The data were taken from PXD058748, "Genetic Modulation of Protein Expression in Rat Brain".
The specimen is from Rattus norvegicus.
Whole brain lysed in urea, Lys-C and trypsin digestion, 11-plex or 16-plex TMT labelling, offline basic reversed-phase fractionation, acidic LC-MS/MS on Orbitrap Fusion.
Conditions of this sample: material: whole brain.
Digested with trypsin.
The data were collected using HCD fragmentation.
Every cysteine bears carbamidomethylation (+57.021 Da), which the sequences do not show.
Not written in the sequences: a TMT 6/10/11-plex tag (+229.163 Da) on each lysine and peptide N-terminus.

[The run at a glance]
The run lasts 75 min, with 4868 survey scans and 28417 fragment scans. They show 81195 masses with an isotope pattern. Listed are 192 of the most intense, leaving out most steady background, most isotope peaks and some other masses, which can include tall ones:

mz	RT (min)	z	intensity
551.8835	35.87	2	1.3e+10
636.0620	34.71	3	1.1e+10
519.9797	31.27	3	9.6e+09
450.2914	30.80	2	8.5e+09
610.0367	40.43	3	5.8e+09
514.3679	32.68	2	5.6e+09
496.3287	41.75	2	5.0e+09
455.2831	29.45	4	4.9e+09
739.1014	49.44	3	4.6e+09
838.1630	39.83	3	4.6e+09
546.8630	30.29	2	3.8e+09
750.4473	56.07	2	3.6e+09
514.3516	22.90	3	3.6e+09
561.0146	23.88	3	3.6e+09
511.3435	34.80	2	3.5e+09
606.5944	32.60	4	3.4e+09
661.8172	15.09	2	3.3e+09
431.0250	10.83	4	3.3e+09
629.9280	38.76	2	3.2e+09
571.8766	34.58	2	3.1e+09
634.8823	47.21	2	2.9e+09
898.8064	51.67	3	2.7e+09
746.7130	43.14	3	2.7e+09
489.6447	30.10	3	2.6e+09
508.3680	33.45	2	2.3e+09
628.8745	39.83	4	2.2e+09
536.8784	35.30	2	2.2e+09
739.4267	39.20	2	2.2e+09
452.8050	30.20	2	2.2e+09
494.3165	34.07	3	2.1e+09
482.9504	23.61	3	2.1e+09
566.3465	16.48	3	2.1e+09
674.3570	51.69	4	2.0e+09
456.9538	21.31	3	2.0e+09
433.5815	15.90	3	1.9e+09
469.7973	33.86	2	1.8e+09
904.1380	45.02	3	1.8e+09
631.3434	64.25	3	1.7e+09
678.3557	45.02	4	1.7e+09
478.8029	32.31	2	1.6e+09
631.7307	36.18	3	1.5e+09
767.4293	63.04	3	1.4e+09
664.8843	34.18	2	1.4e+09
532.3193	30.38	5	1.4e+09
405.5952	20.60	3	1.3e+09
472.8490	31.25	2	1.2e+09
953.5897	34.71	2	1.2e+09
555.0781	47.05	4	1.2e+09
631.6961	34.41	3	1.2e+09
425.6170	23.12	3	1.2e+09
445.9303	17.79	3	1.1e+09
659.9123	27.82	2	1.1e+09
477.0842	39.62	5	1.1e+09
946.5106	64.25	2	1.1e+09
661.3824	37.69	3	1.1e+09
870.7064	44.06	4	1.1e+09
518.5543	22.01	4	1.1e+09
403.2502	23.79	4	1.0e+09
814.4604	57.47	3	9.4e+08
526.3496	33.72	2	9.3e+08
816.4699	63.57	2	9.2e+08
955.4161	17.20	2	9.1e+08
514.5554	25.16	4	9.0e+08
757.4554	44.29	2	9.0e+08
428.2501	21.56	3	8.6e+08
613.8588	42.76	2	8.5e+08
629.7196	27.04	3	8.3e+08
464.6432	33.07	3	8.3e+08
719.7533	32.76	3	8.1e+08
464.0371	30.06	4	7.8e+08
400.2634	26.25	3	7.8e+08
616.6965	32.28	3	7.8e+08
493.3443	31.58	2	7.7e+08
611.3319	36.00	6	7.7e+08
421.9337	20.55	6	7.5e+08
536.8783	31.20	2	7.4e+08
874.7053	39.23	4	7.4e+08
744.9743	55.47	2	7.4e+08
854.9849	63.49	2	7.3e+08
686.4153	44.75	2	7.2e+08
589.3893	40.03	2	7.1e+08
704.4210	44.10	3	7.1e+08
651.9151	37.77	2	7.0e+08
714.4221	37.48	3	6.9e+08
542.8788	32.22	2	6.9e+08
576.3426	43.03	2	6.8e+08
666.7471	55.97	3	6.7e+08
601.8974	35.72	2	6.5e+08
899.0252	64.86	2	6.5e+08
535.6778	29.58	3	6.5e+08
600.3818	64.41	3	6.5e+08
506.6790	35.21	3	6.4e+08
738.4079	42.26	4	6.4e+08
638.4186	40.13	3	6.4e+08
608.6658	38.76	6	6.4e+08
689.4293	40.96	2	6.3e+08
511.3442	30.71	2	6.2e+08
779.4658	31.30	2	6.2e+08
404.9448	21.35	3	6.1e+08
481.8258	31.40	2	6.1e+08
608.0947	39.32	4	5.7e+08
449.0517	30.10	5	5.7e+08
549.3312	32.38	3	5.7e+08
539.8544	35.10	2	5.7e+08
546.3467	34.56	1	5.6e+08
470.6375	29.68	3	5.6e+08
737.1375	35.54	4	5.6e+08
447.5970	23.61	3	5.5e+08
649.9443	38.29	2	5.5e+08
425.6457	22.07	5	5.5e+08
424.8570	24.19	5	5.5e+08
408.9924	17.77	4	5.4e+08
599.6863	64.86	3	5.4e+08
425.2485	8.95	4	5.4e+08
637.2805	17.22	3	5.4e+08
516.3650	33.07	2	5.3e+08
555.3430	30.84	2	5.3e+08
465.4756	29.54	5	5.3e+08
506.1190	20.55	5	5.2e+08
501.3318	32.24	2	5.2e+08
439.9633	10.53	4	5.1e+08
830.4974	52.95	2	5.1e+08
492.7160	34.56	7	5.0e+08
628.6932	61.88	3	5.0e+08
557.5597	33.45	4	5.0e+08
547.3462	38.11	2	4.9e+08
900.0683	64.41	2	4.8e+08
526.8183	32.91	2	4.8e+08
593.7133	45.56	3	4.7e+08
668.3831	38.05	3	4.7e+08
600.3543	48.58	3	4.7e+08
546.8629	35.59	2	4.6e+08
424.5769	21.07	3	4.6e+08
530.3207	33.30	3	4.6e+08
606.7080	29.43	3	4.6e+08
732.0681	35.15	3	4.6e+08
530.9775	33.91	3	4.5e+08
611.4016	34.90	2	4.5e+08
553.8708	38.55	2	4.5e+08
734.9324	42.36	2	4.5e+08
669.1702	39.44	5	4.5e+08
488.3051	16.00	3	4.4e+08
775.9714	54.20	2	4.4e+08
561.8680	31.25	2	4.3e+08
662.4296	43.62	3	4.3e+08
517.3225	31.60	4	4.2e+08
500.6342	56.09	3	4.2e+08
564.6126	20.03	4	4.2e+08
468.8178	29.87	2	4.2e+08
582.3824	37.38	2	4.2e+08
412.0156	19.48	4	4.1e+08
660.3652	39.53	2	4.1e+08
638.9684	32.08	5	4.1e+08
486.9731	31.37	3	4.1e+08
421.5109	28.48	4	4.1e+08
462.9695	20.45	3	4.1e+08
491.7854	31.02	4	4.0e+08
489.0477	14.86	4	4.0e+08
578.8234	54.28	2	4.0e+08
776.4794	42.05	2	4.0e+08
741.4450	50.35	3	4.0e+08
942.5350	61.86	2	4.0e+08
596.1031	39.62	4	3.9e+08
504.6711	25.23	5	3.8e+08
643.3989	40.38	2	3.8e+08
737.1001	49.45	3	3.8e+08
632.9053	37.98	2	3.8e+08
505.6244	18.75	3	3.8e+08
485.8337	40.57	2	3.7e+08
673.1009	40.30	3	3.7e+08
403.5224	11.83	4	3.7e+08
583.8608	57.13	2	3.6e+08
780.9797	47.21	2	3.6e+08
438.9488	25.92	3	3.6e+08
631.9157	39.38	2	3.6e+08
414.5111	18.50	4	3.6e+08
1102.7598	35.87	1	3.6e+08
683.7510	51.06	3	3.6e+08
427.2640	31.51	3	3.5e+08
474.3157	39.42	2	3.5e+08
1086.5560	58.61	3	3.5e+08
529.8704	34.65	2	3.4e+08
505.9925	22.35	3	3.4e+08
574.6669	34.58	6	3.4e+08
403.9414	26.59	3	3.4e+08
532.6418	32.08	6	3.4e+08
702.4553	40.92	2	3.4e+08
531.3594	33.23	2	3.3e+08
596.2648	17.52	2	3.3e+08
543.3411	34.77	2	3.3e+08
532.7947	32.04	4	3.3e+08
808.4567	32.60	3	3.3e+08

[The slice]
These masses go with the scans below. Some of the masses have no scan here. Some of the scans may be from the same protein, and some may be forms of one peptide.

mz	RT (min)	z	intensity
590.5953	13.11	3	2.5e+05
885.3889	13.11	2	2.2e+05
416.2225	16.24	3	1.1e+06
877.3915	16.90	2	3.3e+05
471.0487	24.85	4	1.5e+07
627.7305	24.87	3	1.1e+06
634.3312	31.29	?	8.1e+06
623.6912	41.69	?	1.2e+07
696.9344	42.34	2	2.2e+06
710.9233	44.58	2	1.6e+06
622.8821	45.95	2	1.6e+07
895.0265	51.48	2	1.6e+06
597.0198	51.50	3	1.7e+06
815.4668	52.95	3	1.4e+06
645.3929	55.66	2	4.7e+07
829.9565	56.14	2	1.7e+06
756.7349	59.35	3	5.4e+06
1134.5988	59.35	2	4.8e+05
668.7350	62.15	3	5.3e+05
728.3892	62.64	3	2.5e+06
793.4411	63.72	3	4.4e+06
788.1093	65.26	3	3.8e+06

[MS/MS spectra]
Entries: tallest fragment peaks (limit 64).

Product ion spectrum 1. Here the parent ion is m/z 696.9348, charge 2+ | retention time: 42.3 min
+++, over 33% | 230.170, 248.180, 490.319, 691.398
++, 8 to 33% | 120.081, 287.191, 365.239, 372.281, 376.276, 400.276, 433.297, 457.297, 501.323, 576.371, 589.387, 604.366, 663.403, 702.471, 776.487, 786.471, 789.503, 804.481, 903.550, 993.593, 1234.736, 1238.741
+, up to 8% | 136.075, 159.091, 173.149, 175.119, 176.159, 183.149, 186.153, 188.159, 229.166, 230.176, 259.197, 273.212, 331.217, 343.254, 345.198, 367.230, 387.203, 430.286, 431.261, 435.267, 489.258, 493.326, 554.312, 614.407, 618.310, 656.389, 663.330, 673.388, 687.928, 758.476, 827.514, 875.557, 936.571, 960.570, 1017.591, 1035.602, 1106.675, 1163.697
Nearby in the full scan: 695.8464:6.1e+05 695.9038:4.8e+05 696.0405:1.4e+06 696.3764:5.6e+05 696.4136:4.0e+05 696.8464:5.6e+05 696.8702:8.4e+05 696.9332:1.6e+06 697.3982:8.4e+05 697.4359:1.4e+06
Peptide: GLGFSIVGGK (confidence 0.99)
Source protein: Pro-interleukin-16 (Il16, A0A8I6AF93)
Peak annotations: 120.081 -> imm. F, 230.170 -> tag ion, 259.197 -> a1, 287.191 -> b1, 372.281 -> a2, 376.276 -> y1, 400.276 -> b2, 433.297 -> y2, 457.297 -> b3, 490.319 -> y3, 576.371 -> a4, 589.387 -> y4, 604.366 -> b4, 663.403 -> a5, 673.388 -> b5-H2O, 687.928 -> precursor-H2O 2+, 691.398 -> b5, 702.471 -> y5, 776.487 -> a6, 786.471 -> b6-H2O, 789.503 -> y6, 804.481 -> b6, 875.557 -> a7, 903.550 -> b7, 936.571 -> y7, 960.570 -> b8, 993.593 -> y8, 1017.591 -> b9, 1106.675 -> y9

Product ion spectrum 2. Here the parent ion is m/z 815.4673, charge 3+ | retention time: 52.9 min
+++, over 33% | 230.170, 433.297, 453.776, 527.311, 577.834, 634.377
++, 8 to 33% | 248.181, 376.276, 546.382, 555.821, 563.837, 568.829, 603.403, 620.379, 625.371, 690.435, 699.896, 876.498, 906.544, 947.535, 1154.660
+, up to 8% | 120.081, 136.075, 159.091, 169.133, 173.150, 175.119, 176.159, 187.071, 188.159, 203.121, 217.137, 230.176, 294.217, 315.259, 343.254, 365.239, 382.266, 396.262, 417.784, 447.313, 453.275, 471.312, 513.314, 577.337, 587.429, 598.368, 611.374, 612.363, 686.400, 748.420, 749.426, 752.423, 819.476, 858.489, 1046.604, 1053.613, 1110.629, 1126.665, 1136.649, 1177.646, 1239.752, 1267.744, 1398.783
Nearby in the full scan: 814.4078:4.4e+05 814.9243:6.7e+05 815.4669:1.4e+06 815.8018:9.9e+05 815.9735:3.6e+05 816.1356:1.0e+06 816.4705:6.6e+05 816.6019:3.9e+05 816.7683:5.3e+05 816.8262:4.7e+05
Peptide: KGFDFTLMVAGESGLGK (confidence 0.99)
Source protein: Septin-5 (Septin5, Q9JJM9) (or a close relative)
Peak annotations: 120.081 -> imm. F, 187.071 -> int GE, 230.170 -> tag ion, 294.217 -> b1 2+, 376.276 -> y1, 396.262 -> b3 2+, 433.297 -> y2, 453.776 -> b4 2+, 527.311 -> b5 2+, 546.382 -> y3, 568.829 -> b6-H2O 2+, 577.834 -> b6 2+, 587.429 -> b1, 603.403 -> y4, 625.371 -> b7-H2O 2+, 634.377 -> b7 2+, 690.435 -> y5, 699.896 -> b8 2+, 749.426 -> b9 2+, 819.476 -> y6, 858.489 -> y7-H2O, 876.498 -> y7, 906.544 -> b4, 947.535 -> y8, 1046.604 -> y9, 1053.613 -> b5, 1126.665 -> a6, 1136.649 -> b6-H2O, 1154.660 -> b6, 1177.646 -> y10, 1239.752 -> a7, 1267.744 -> b7, 1398.783 -> b8

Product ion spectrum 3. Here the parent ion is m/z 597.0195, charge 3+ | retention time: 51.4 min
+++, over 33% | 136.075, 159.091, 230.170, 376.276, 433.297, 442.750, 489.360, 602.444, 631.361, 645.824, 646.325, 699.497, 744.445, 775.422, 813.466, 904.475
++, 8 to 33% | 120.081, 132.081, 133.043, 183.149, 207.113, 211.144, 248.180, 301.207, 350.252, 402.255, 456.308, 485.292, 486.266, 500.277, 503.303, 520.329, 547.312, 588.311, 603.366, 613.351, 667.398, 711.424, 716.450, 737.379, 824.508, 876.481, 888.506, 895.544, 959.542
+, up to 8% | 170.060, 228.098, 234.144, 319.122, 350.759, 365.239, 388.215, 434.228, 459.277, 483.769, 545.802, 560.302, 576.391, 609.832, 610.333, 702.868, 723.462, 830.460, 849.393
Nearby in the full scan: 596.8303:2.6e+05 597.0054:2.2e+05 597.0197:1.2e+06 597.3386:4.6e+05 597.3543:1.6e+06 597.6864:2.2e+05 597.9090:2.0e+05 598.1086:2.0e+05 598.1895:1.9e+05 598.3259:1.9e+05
Peptide: ATTQLCWPLLK (confidence 0.99)
Source protein: Exportin-5 (Xpo5, A0A8I6AKL8)
Peak annotations: 133.043 -> imm. C(cam), 159.091 -> imm. W, 183.149 -> int PL-CO, 211.144 -> int PL, 230.170 -> tag ion, 301.207 -> b1, 350.252 -> y4 2+, 376.276 -> y1, 402.255 -> b2, 485.292 -> b3-H2O, 489.360 -> y2, 503.303 -> b3, 602.444 -> y3, 603.366 -> a4, 613.351 -> b4-H2O, 631.361 -> b4, 699.497 -> y4, 716.450 -> a5, 744.445 -> b5, 876.481 -> a6, 904.475 -> b6

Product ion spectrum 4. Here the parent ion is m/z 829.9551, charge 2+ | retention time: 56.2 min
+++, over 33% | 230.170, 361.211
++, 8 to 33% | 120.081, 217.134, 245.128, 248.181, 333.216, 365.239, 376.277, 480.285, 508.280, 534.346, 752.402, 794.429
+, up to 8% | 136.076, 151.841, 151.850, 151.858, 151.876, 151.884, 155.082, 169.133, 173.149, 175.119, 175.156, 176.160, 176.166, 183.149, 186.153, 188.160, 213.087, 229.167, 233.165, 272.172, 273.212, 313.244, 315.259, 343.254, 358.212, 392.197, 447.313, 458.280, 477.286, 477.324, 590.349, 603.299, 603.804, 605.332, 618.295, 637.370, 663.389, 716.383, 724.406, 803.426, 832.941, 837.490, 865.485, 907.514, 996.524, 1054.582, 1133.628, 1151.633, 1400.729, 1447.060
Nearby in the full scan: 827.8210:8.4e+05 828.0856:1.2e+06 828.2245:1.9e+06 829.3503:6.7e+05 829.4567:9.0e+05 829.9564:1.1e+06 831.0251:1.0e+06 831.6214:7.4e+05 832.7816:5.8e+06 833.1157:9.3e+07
Peptide: MFPFIMEGTK (confidence 0.99)
Source protein: Cytoskeleton-associated protein 5 (Ckap5, A0A8I6ALB1)
Peak annotations: 120.081 -> imm. F, 217.134 -> int FP-CO, 230.170 -> tag ion, 245.128 -> int FP, 333.216 -> a1, 358.212 -> int PFI, 361.211 -> b1, 376.277 -> y1, 392.197 -> int FPF, 477.324 -> y2, 480.285 -> a2, 508.280 -> b2, 534.346 -> y3, 605.332 -> b3, 618.295 -> int PFIME, 663.389 -> y4, 724.406 -> a4, 752.402 -> b4, 794.429 -> y5, 837.490 -> a5, 865.485 -> b5, 907.514 -> y6, 996.524 -> b6, 1054.582 -> y7, 1133.628 -> y8-H2O, 1151.633 -> y8

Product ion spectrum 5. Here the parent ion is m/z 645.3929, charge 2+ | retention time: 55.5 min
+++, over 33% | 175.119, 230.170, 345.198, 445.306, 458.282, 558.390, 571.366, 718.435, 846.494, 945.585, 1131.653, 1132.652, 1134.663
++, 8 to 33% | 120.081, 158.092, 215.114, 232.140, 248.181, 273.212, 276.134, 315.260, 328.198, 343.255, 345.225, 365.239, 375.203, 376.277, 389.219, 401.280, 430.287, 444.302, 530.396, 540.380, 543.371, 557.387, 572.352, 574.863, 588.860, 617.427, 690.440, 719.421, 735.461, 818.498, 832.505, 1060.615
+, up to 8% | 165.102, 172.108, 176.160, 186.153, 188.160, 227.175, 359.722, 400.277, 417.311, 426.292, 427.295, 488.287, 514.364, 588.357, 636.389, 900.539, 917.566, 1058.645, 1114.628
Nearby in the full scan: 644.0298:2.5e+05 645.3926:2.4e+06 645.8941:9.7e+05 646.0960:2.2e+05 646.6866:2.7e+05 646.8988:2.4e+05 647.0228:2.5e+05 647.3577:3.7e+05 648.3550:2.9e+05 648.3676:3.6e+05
Peptide: DLLFQVLGR (confidence 0.99)
Source protein: Phenylalanine--tRNA ligase beta subunit (Farsb, Q68FT7)
Peak annotations: 120.081 -> imm. F, 158.092 -> y1-NH3, 175.119 -> y1, 215.114 -> y2-NH3, 227.175 -> int LL, 230.170 -> tag ion, 232.140 -> y2, 276.134 -> int FQ, 328.198 -> y3-NH3, 345.198 -> b1, 345.225 -> y3, 375.203 -> int FQV, 389.219 -> int LFQ, 430.287 -> a2, 458.282 -> b2, 488.287 -> int LFQV, 543.371 -> a3, 571.366 -> b3, 572.352 -> y5, 636.389 -> precursor-H2O 2+, 690.440 -> a4, 718.435 -> b4, 719.421 -> y6, 818.498 -> a5, 832.505 -> y7, 846.494 -> b5, 945.585 -> y8, 1058.645 -> b7

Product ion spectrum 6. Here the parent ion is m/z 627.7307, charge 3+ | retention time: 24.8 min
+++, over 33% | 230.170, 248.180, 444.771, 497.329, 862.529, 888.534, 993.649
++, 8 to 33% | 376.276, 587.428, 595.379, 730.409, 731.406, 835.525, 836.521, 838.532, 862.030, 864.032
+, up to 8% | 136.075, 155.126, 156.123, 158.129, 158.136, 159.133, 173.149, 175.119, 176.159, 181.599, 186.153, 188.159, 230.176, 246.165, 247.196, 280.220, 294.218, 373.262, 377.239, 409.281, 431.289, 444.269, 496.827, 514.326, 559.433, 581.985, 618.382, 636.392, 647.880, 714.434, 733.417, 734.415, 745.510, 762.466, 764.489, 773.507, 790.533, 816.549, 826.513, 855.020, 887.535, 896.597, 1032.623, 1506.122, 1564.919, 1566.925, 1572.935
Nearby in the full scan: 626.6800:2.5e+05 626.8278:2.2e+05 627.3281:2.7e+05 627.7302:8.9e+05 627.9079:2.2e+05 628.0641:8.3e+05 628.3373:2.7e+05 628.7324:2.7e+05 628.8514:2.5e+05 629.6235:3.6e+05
Peptide: KWDPYKK (confidence 0.95)
Source protein: Fibrinogen beta chain (Fgb, P14480)
Peak annotations: 136.075 -> imm. Y, 230.170 -> tag ion, 294.218 -> b1 2+, 376.276 -> y1, 444.771 -> b3 2+, 497.329 -> y4 2+, 559.433 -> a1, 587.428 -> b1, 618.382 -> int PYK, 647.880 -> y6 2+, 745.510 -> a2, 773.507 -> b2, 888.534 -> b3, 896.597 -> y3, 993.649 -> y4

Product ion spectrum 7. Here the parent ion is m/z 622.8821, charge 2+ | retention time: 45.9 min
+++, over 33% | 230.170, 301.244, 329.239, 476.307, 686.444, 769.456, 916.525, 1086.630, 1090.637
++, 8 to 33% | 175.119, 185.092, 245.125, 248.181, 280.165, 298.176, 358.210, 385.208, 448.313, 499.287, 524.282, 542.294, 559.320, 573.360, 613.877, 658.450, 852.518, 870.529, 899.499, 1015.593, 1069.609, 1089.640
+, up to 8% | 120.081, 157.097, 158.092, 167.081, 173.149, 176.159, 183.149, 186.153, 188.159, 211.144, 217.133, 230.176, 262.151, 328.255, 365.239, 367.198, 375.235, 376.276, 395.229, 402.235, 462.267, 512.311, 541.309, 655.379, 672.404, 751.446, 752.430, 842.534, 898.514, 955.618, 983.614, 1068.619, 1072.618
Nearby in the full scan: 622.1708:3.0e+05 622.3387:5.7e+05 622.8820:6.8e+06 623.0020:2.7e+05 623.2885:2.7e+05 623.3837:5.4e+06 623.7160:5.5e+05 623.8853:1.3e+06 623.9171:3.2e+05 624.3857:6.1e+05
Peptide: VFPLPSLSR (confidence 0.99)
Source protein: NADH dehydrogenase [ubiquinone] 1 alpha subcomplex subunit 13 (Yjefn3, A0ABK0LD16)
Peak annotations: 120.081 -> imm. F, 157.097 -> int PS-CO, 158.092 -> y1-NH3, 167.081 -> int PS-H2O, 175.119 -> y1, 183.149 -> int PL-CO, 185.092 -> int PS, 211.144 -> int PL, 230.170 -> tag ion, 245.125 -> y2-NH3, 262.151 -> y2, 280.165 -> y5 2+, 298.176 -> int LPS, 301.244 -> a1, 329.239 -> b1, 358.210 -> y3-NH3, 375.235 -> y3, 385.208 -> int PSLS, 395.229 -> int PLPS, 448.313 -> a2, 462.267 -> y4, 476.307 -> b2, 541.309 -> y5-H2O, 542.294 -> y5-NH3, 559.320 -> y5, 573.360 -> b3, 613.877 -> precursor-H2O 2+, 655.379 -> y6-NH3, 658.450 -> a4, 672.404 -> y6, 686.444 -> b4, 751.446 -> y7-H2O, 752.430 -> y7-NH3, 769.456 -> y7, 842.534 -> a6, 852.518 -> b6-H2O, 870.529 -> b6, 898.514 -> y8-H2O, 899.499 -> y8-NH3, 916.525 -> y8, 955.618 -> a7, 983.614 -> b7

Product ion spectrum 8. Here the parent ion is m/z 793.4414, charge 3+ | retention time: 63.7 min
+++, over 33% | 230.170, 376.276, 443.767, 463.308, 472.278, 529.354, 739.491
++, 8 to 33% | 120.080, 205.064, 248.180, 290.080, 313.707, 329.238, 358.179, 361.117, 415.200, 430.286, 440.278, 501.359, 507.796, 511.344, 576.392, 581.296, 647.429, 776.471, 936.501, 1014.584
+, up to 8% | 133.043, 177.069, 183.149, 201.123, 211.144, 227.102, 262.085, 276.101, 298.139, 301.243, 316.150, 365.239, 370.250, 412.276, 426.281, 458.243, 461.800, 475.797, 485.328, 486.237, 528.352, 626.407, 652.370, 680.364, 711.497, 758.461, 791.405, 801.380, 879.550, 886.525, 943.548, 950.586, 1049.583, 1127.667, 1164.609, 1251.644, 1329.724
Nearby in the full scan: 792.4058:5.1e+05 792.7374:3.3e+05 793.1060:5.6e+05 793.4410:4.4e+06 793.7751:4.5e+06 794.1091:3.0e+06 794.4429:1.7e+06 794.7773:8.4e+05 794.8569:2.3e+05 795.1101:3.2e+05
Peptide: VTVPLM(ox)GAISDLCEALSK (confidence 0.99)
Source protein: Ubiquitin carboxyl-terminal hydrolase 4 (Usp4, B2GUZ1)
Peak annotations: 133.043 -> imm. C(cam), 177.069 -> int M(ox)G-CO, 183.149 -> int PL-CO, 201.123 -> int TV, 205.064 -> int M(ox)G, 211.144 -> int PL, 230.170 -> tag ion, 262.085 -> int CE-CO, 276.101 -> int M(ox)GA, 290.080 -> int CE, 298.139 -> int ISD-H2O, 301.243 -> a1, 316.150 -> int ISD, 329.238 -> b1, 358.179 -> int PLM(ox), 361.117 -> int CEA, 376.276 -> y1, 412.276 -> b2-H2O, 415.200 -> int PLM(ox)G, 430.286 -> b2, 463.308 -> y2, 486.237 -> int PLM(ox)GA, 501.359 -> a3, 511.344 -> b3-H2O, 529.354 -> b3, 576.392 -> y3, 626.407 -> b4, 647.429 -> y4, 711.497 -> a5, 739.491 -> b5, 758.461 -> y5-H2O, 776.471 -> y5, 879.550 -> b7-CH4SO, 886.525 -> b6, 936.501 -> y6, 943.548 -> b7, 950.586 -> b8-CH4SO, 1014.584 -> b8, 1049.583 -> y7, 1127.667 -> b9, 1164.609 -> y8, 1251.644 -> y9, 1329.724 -> b11

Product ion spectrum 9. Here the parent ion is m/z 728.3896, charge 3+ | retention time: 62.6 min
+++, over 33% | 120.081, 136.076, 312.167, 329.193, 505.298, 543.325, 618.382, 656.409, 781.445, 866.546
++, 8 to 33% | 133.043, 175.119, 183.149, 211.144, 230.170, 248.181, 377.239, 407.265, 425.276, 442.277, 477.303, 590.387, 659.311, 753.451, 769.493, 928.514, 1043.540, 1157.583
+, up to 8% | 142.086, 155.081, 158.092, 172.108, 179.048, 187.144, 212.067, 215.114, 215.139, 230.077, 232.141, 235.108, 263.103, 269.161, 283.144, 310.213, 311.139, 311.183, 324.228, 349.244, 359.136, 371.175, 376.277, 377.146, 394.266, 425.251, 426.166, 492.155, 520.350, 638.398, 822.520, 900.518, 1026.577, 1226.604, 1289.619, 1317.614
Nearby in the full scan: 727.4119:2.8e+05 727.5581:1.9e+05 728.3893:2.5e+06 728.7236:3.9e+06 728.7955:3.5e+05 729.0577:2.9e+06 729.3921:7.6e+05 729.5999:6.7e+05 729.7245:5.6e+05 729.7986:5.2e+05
Peptide: FQIYFDNCPLLTIPGR (confidence 0.99)
Source protein: ATP-dependent RNA helicase DHX15 (Dhx15, A0A8I5ZT94)
Peak annotations: 120.081 -> imm. F, 133.043 -> imm. C(cam), 136.076 -> imm. Y, 155.081 -> int PG, 158.092 -> y1-NH3, 175.119 -> y1, 183.149 -> int PL-CO, 187.144 -> int LT-CO, 211.144 -> int PL, 215.114 -> y2-NH3, 215.139 -> int LT, 230.077 -> int DN, 230.170 -> tag ion, 232.141 -> y2, 235.108 -> int FD-CO, 263.103 -> int FD, 283.144 -> int YF-CO, 311.139 -> int YF, 311.183 -> y3-H2O, 312.167 -> y3-NH3, 324.228 -> int PLL, 329.193 -> y3, 349.244 -> a1, 371.175 -> int CPL, 377.146 -> int FDN, 377.239 -> b1, 425.251 -> y4-NH3, 425.276 -> int PLLT, 426.166 -> int YFD, 442.277 -> y4, 477.303 -> a2, 505.298 -> b2, 543.325 -> y5, 590.387 -> a3, 618.382 -> b3, 638.398 -> y6-H2O, 656.409 -> y6, 753.451 -> a4, 769.493 -> y7, 781.445 -> b4, 866.546 -> y8, 900.518 -> a5, 928.514 -> b5, 1026.577 -> y9, 1043.540 -> b6, 1157.583 -> b7, 1289.619 -> a8, 1317.614 -> b8

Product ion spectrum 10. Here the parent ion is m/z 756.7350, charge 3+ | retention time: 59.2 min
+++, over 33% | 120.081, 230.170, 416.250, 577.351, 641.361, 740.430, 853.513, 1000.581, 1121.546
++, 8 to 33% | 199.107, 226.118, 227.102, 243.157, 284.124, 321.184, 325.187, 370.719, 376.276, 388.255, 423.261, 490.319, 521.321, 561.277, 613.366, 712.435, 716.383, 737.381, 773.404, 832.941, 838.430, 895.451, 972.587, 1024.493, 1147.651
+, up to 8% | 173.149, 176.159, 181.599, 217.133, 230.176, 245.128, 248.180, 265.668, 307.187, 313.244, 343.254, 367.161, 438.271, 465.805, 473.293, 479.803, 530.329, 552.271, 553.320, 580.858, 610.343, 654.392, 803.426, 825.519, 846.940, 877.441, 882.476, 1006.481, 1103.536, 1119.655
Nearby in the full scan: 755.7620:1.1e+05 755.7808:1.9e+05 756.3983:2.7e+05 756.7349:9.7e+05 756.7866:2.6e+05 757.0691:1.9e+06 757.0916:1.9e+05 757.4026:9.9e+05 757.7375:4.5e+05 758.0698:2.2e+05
Peptide: WPQVLFFPEGTCSNK (confidence 0.99)
Source protein: 1-acylglycerol-3-phosphate O-acyltransferase 7 (Lysophosphatidic acid acyltransferase, eta) (Predicted) (Lpcat4, A6HP43)
Peak annotations: 120.081 -> imm. F, 199.107 -> int PE-CO, 217.133 -> int FP-CO, 226.118 -> int PQ, 227.102 -> int PE, 230.170 -> tag ion, 245.128 -> int FP, 284.124 -> int PEG, 325.187 -> int PQV, 376.276 -> y1, 388.255 -> a1, 416.250 -> b1, 438.271 -> int PQVL, 473.293 -> y2-NH3, 490.319 -> y2, 552.271 -> y8-H2O 2+, 561.277 -> y8 2+, 577.351 -> y3, 613.366 -> a3, 641.361 -> b3, 712.435 -> a4, 737.381 -> y4, 740.430 -> b4, 825.519 -> a5, 838.430 -> y5, 853.513 -> b5, 877.441 -> y6-H2O, 895.451 -> y6, 972.587 -> a6, 1000.581 -> b6, 1006.481 -> y7-H2O, 1024.493 -> y7, 1103.536 -> y8-H2O, 1119.655 -> a7, 1121.546 -> y8, 1147.651 -> b7

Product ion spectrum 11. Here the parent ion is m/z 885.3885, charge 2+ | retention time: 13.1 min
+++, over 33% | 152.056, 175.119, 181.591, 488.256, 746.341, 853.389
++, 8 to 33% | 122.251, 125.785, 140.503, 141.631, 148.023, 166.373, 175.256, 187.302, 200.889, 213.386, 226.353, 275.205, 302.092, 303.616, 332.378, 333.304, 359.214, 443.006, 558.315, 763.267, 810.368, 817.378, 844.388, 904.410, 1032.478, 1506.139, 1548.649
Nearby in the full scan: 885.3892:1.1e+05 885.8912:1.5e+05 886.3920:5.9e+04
Peptide: EEEEASQEEM(ox)ASR (confidence 0.99)
Source protein: Sestrin 1 (Sesn1, A0A8I6AEX8)
Peak annotations: 175.119 -> y1, 359.214 -> b1, 488.256 -> b2, 746.341 -> b4, 817.378 -> b5, 853.389 -> precursor-CH4SO 2+, 904.410 -> b6, 1032.478 -> b7

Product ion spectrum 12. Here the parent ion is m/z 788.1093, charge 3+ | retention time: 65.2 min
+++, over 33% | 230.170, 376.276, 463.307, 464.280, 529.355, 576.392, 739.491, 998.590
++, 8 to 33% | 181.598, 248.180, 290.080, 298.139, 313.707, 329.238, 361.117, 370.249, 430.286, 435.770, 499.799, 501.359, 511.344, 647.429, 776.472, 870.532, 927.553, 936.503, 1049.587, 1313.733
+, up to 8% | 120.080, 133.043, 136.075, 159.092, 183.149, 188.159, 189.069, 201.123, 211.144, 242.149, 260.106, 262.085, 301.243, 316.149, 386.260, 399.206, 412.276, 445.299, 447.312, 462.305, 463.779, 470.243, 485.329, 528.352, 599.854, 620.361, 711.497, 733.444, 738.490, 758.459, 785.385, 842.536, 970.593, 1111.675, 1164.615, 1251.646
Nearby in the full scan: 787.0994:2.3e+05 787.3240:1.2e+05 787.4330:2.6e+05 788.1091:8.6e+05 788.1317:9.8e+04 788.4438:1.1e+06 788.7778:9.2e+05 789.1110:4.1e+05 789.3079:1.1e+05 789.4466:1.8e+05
Compared with scan 8, the neutral mass is about 16.00 Da lighter. The peaks in common include scan 8's y2, y3, y4, y5, y6, y7, y8 and y9. Shifted by that mass: that scan's b6 to 870.532, b7 to 927.553, b8 to 998.590, b9 to 1111.675, b11 to 1313.733.
Peptide: VTVPLMGAISDLCEALSK (confidence 0.99)
Source protein: Ubiquitin carboxyl-terminal hydrolase 4 (Usp4, B2GUZ1)
Peak annotations: 133.043 -> imm. C(cam), 183.149 -> int PL-CO, 189.069 -> int MG, 201.123 -> int TV, 211.144 -> int PL, 230.170 -> tag ion, 242.149 -> int GAI, 260.106 -> int MGA, 262.085 -> int CE-CO, 290.080 -> int CE, 298.139 -> int ISD-H2O, 301.243 -> a1, 316.149 -> int ISD, 329.238 -> b1, 361.117 -> int CEA, 376.276 -> y1, 399.206 -> int PLMG, 412.276 -> b2-H2O, 430.286 -> b2, 445.299 -> y2-H2O, 463.307 -> y2, 470.243 -> int PLMGA, 501.359 -> a3, 511.344 -> b3-H2O, 529.355 -> b3, 576.392 -> y3, 647.429 -> y4, 711.497 -> a5, 739.491 -> b5, 758.459 -> y5-H2O, 776.472 -> y5, 842.536 -> a6, 870.532 -> b6, 927.553 -> b7, 936.503 -> y6, 970.593 -> a8, 998.590 -> b8, 1049.587 -> y7, 1111.675 -> b9, 1164.615 -> y8, 1251.646 -> y9, 1313.733 -> b11

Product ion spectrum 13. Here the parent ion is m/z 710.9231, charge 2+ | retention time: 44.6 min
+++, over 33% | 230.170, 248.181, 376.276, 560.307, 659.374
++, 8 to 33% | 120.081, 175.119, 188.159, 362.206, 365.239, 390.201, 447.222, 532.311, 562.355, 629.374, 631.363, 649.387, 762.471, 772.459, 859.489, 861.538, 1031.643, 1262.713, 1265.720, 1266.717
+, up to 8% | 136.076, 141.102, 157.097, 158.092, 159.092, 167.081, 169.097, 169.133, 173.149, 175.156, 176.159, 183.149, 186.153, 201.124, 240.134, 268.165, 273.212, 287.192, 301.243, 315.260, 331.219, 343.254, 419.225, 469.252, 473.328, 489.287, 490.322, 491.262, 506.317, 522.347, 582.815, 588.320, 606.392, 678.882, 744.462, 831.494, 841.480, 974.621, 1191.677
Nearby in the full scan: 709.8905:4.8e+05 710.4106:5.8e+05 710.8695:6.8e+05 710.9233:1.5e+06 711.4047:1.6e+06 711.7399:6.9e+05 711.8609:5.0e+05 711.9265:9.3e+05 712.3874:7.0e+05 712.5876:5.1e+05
Peptide: CGLVLSWK (confidence 0.99)
Source protein: RNA-binding protein 25 (Rbm25, A0A8I6GMR5)
Peak annotations: 159.092 -> imm. W, 201.124 -> int LS, 230.170 -> tag ion, 362.206 -> a1, 376.276 -> y1, 390.201 -> b1, 419.225 -> a2, 447.222 -> b2, 532.311 -> a3, 560.307 -> b3, 562.355 -> y2, 649.387 -> y3, 659.374 -> b4, 744.462 -> y4-H2O, 762.471 -> y4, 772.459 -> b5, 831.494 -> a6, 841.480 -> b6-H2O, 859.489 -> b6, 861.538 -> y5, 974.621 -> y6, 1031.643 -> y7

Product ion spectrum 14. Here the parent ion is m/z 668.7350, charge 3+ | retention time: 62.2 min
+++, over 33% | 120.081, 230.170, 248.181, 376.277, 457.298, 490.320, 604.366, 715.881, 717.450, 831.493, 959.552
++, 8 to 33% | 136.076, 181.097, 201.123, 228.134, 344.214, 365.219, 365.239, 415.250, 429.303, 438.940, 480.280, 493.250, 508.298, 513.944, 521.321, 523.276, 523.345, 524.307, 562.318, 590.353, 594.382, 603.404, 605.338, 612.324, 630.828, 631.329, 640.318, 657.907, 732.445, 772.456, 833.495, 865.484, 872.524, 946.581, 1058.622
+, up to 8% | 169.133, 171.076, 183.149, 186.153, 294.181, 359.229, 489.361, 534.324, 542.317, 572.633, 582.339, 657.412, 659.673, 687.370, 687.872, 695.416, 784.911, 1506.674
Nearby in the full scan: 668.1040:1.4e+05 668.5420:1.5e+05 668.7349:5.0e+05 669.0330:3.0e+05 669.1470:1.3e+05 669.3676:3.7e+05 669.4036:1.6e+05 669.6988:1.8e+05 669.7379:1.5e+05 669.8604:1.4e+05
Peptide: NIFLNQVLTEINK (confidence 0.99)
Source protein: Exocyst complex component 4 (Exoc4, Q62824)
Peak annotations: 120.081 -> imm. F, 228.134 -> int LN, 230.170 -> tag ion, 344.214 -> b1, 376.277 -> y1, 429.303 -> a2, 457.298 -> b2, 490.320 -> y2, 603.404 -> y3, 604.366 -> b3, 717.450 -> b4, 732.445 -> y4, 831.493 -> b5, 833.495 -> y5, 946.581 -> y6, 959.552 -> b6, 1058.622 -> b7

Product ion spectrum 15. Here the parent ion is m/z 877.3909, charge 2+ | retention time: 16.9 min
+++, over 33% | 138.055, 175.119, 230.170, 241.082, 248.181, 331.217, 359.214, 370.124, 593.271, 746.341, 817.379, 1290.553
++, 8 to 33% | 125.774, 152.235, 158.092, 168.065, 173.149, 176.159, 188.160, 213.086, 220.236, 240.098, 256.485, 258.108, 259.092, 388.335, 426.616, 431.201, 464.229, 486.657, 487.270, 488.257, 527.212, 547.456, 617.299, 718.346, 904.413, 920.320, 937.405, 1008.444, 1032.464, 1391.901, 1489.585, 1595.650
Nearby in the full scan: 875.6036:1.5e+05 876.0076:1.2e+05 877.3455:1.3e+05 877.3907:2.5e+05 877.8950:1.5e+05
Relative to scan 11, the neutral mass is about 16.00 Da lighter. The peaks in common include scan 11's b1, b2, b4, b5, b6, b7 and y1.
Peptide: EEEEASQEEMASR (confidence 0.99)
Source protein: Sestrin 1 (Sesn1, A0A8I6AEX8)
Peak annotations: 158.092 -> y1-NH3, 175.119 -> y1, 230.170 -> tag ion, 240.098 -> int QE-H2O, 241.082 -> int EE-H2O, 258.108 -> int QE, 259.092 -> int EE, 331.217 -> a1, 359.214 -> b1, 464.229 -> y4, 488.257 -> b2, 593.271 -> y5, 617.299 -> b3, 718.346 -> a4, 746.341 -> b4, 817.379 -> b5, 904.413 -> b6, 937.405 -> y8, 1008.444 -> y9, 1032.464 -> b7, 1290.553 -> b9

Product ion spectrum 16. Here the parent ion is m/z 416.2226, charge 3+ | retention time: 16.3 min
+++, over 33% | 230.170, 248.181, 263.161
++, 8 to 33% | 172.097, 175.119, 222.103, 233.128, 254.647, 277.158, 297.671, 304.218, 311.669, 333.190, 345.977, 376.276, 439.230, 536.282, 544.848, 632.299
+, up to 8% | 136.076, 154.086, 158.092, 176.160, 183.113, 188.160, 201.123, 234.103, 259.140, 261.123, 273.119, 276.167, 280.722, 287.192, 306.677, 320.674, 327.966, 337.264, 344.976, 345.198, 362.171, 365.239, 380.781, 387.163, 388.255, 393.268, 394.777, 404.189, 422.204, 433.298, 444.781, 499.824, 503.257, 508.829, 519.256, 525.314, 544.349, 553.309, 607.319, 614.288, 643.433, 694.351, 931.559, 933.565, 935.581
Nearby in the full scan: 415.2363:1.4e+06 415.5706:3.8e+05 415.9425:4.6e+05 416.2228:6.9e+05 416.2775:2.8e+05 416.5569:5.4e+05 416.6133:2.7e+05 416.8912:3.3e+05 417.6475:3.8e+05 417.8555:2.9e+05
Peptide: WHSAPYTR (confidence 0.99)
Source protein: Polyamine oxidase (Paox, A0A8I6AEP5)
Peak annotations: 136.076 -> imm. Y, 158.092 -> y1-NH3, 175.119 -> y1, 230.170 -> tag ion, 259.140 -> y2-NH3, 276.167 -> y2, 277.158 -> b2 2+, 311.669 -> b3-H2O 2+, 320.674 -> b3 2+, 362.171 -> int PYT, 388.255 -> a1, 422.204 -> y3-NH3, 439.230 -> y3, 519.256 -> y4-NH3, 525.314 -> a2, 536.282 -> y4, 553.309 -> b2, 607.319 -> y5, 694.351 -> y6

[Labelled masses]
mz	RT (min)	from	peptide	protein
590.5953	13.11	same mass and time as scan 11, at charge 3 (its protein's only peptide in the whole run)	EEEEASQEEM(ox)ASR	Sesn1 (rests on one peptide)
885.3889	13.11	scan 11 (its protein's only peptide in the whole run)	EEEEASQEEM(ox)ASR	Sesn1 (rests on one peptide)
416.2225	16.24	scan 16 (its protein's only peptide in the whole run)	WHSAPYTR	Paox (rests on one peptide)
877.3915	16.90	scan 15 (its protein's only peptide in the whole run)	EEEEASQEEMASR	Sesn1 (rests on one peptide)
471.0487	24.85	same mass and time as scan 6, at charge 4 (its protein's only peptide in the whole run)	KWDPYKK	Fgb (rests on one peptide)
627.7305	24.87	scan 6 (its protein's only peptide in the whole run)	KWDPYKK	Fgb (rests on one peptide)
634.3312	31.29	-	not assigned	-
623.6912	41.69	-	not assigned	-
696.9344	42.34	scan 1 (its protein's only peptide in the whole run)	GLGFSIVGGK	Il16 (rests on one peptide)
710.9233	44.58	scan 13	CGLVLSWK	Rbm25
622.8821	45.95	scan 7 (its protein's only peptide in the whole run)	VFPLPSLSR	Yjefn3 (rests on one peptide)
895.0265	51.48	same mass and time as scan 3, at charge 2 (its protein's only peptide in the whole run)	ATTQLCWPLLK	Xpo5 (rests on one peptide)
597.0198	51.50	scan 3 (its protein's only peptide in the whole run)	ATTQLCWPLLK	Xpo5 (rests on one peptide)
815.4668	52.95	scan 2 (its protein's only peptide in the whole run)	KGFDFTLMVAGESGLGK	Septin5 (or a close relative) (rests on one peptide)
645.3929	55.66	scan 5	DLLFQVLGR	Farsb
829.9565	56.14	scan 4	MFPFIMEGTK	Ckap5
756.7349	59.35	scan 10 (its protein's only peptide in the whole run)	WPQVLFFPEGTCSNK	Lpcat4 (rests on one peptide)
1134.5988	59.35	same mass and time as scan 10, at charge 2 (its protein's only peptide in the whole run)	WPQVLFFPEGTCSNK	Lpcat4 (rests on one peptide)
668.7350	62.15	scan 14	NIFLNQVLTEINK	Exoc4
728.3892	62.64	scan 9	FQIYFDNCPLLTIPGR	Dhx15
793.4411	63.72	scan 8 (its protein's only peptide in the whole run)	VTVPLM(ox)GAISDLCEALSK	Usp4 (rests on one peptide)
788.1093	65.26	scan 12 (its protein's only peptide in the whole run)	VTVPLMGAISDLCEALSK	Usp4 (rests on one peptide)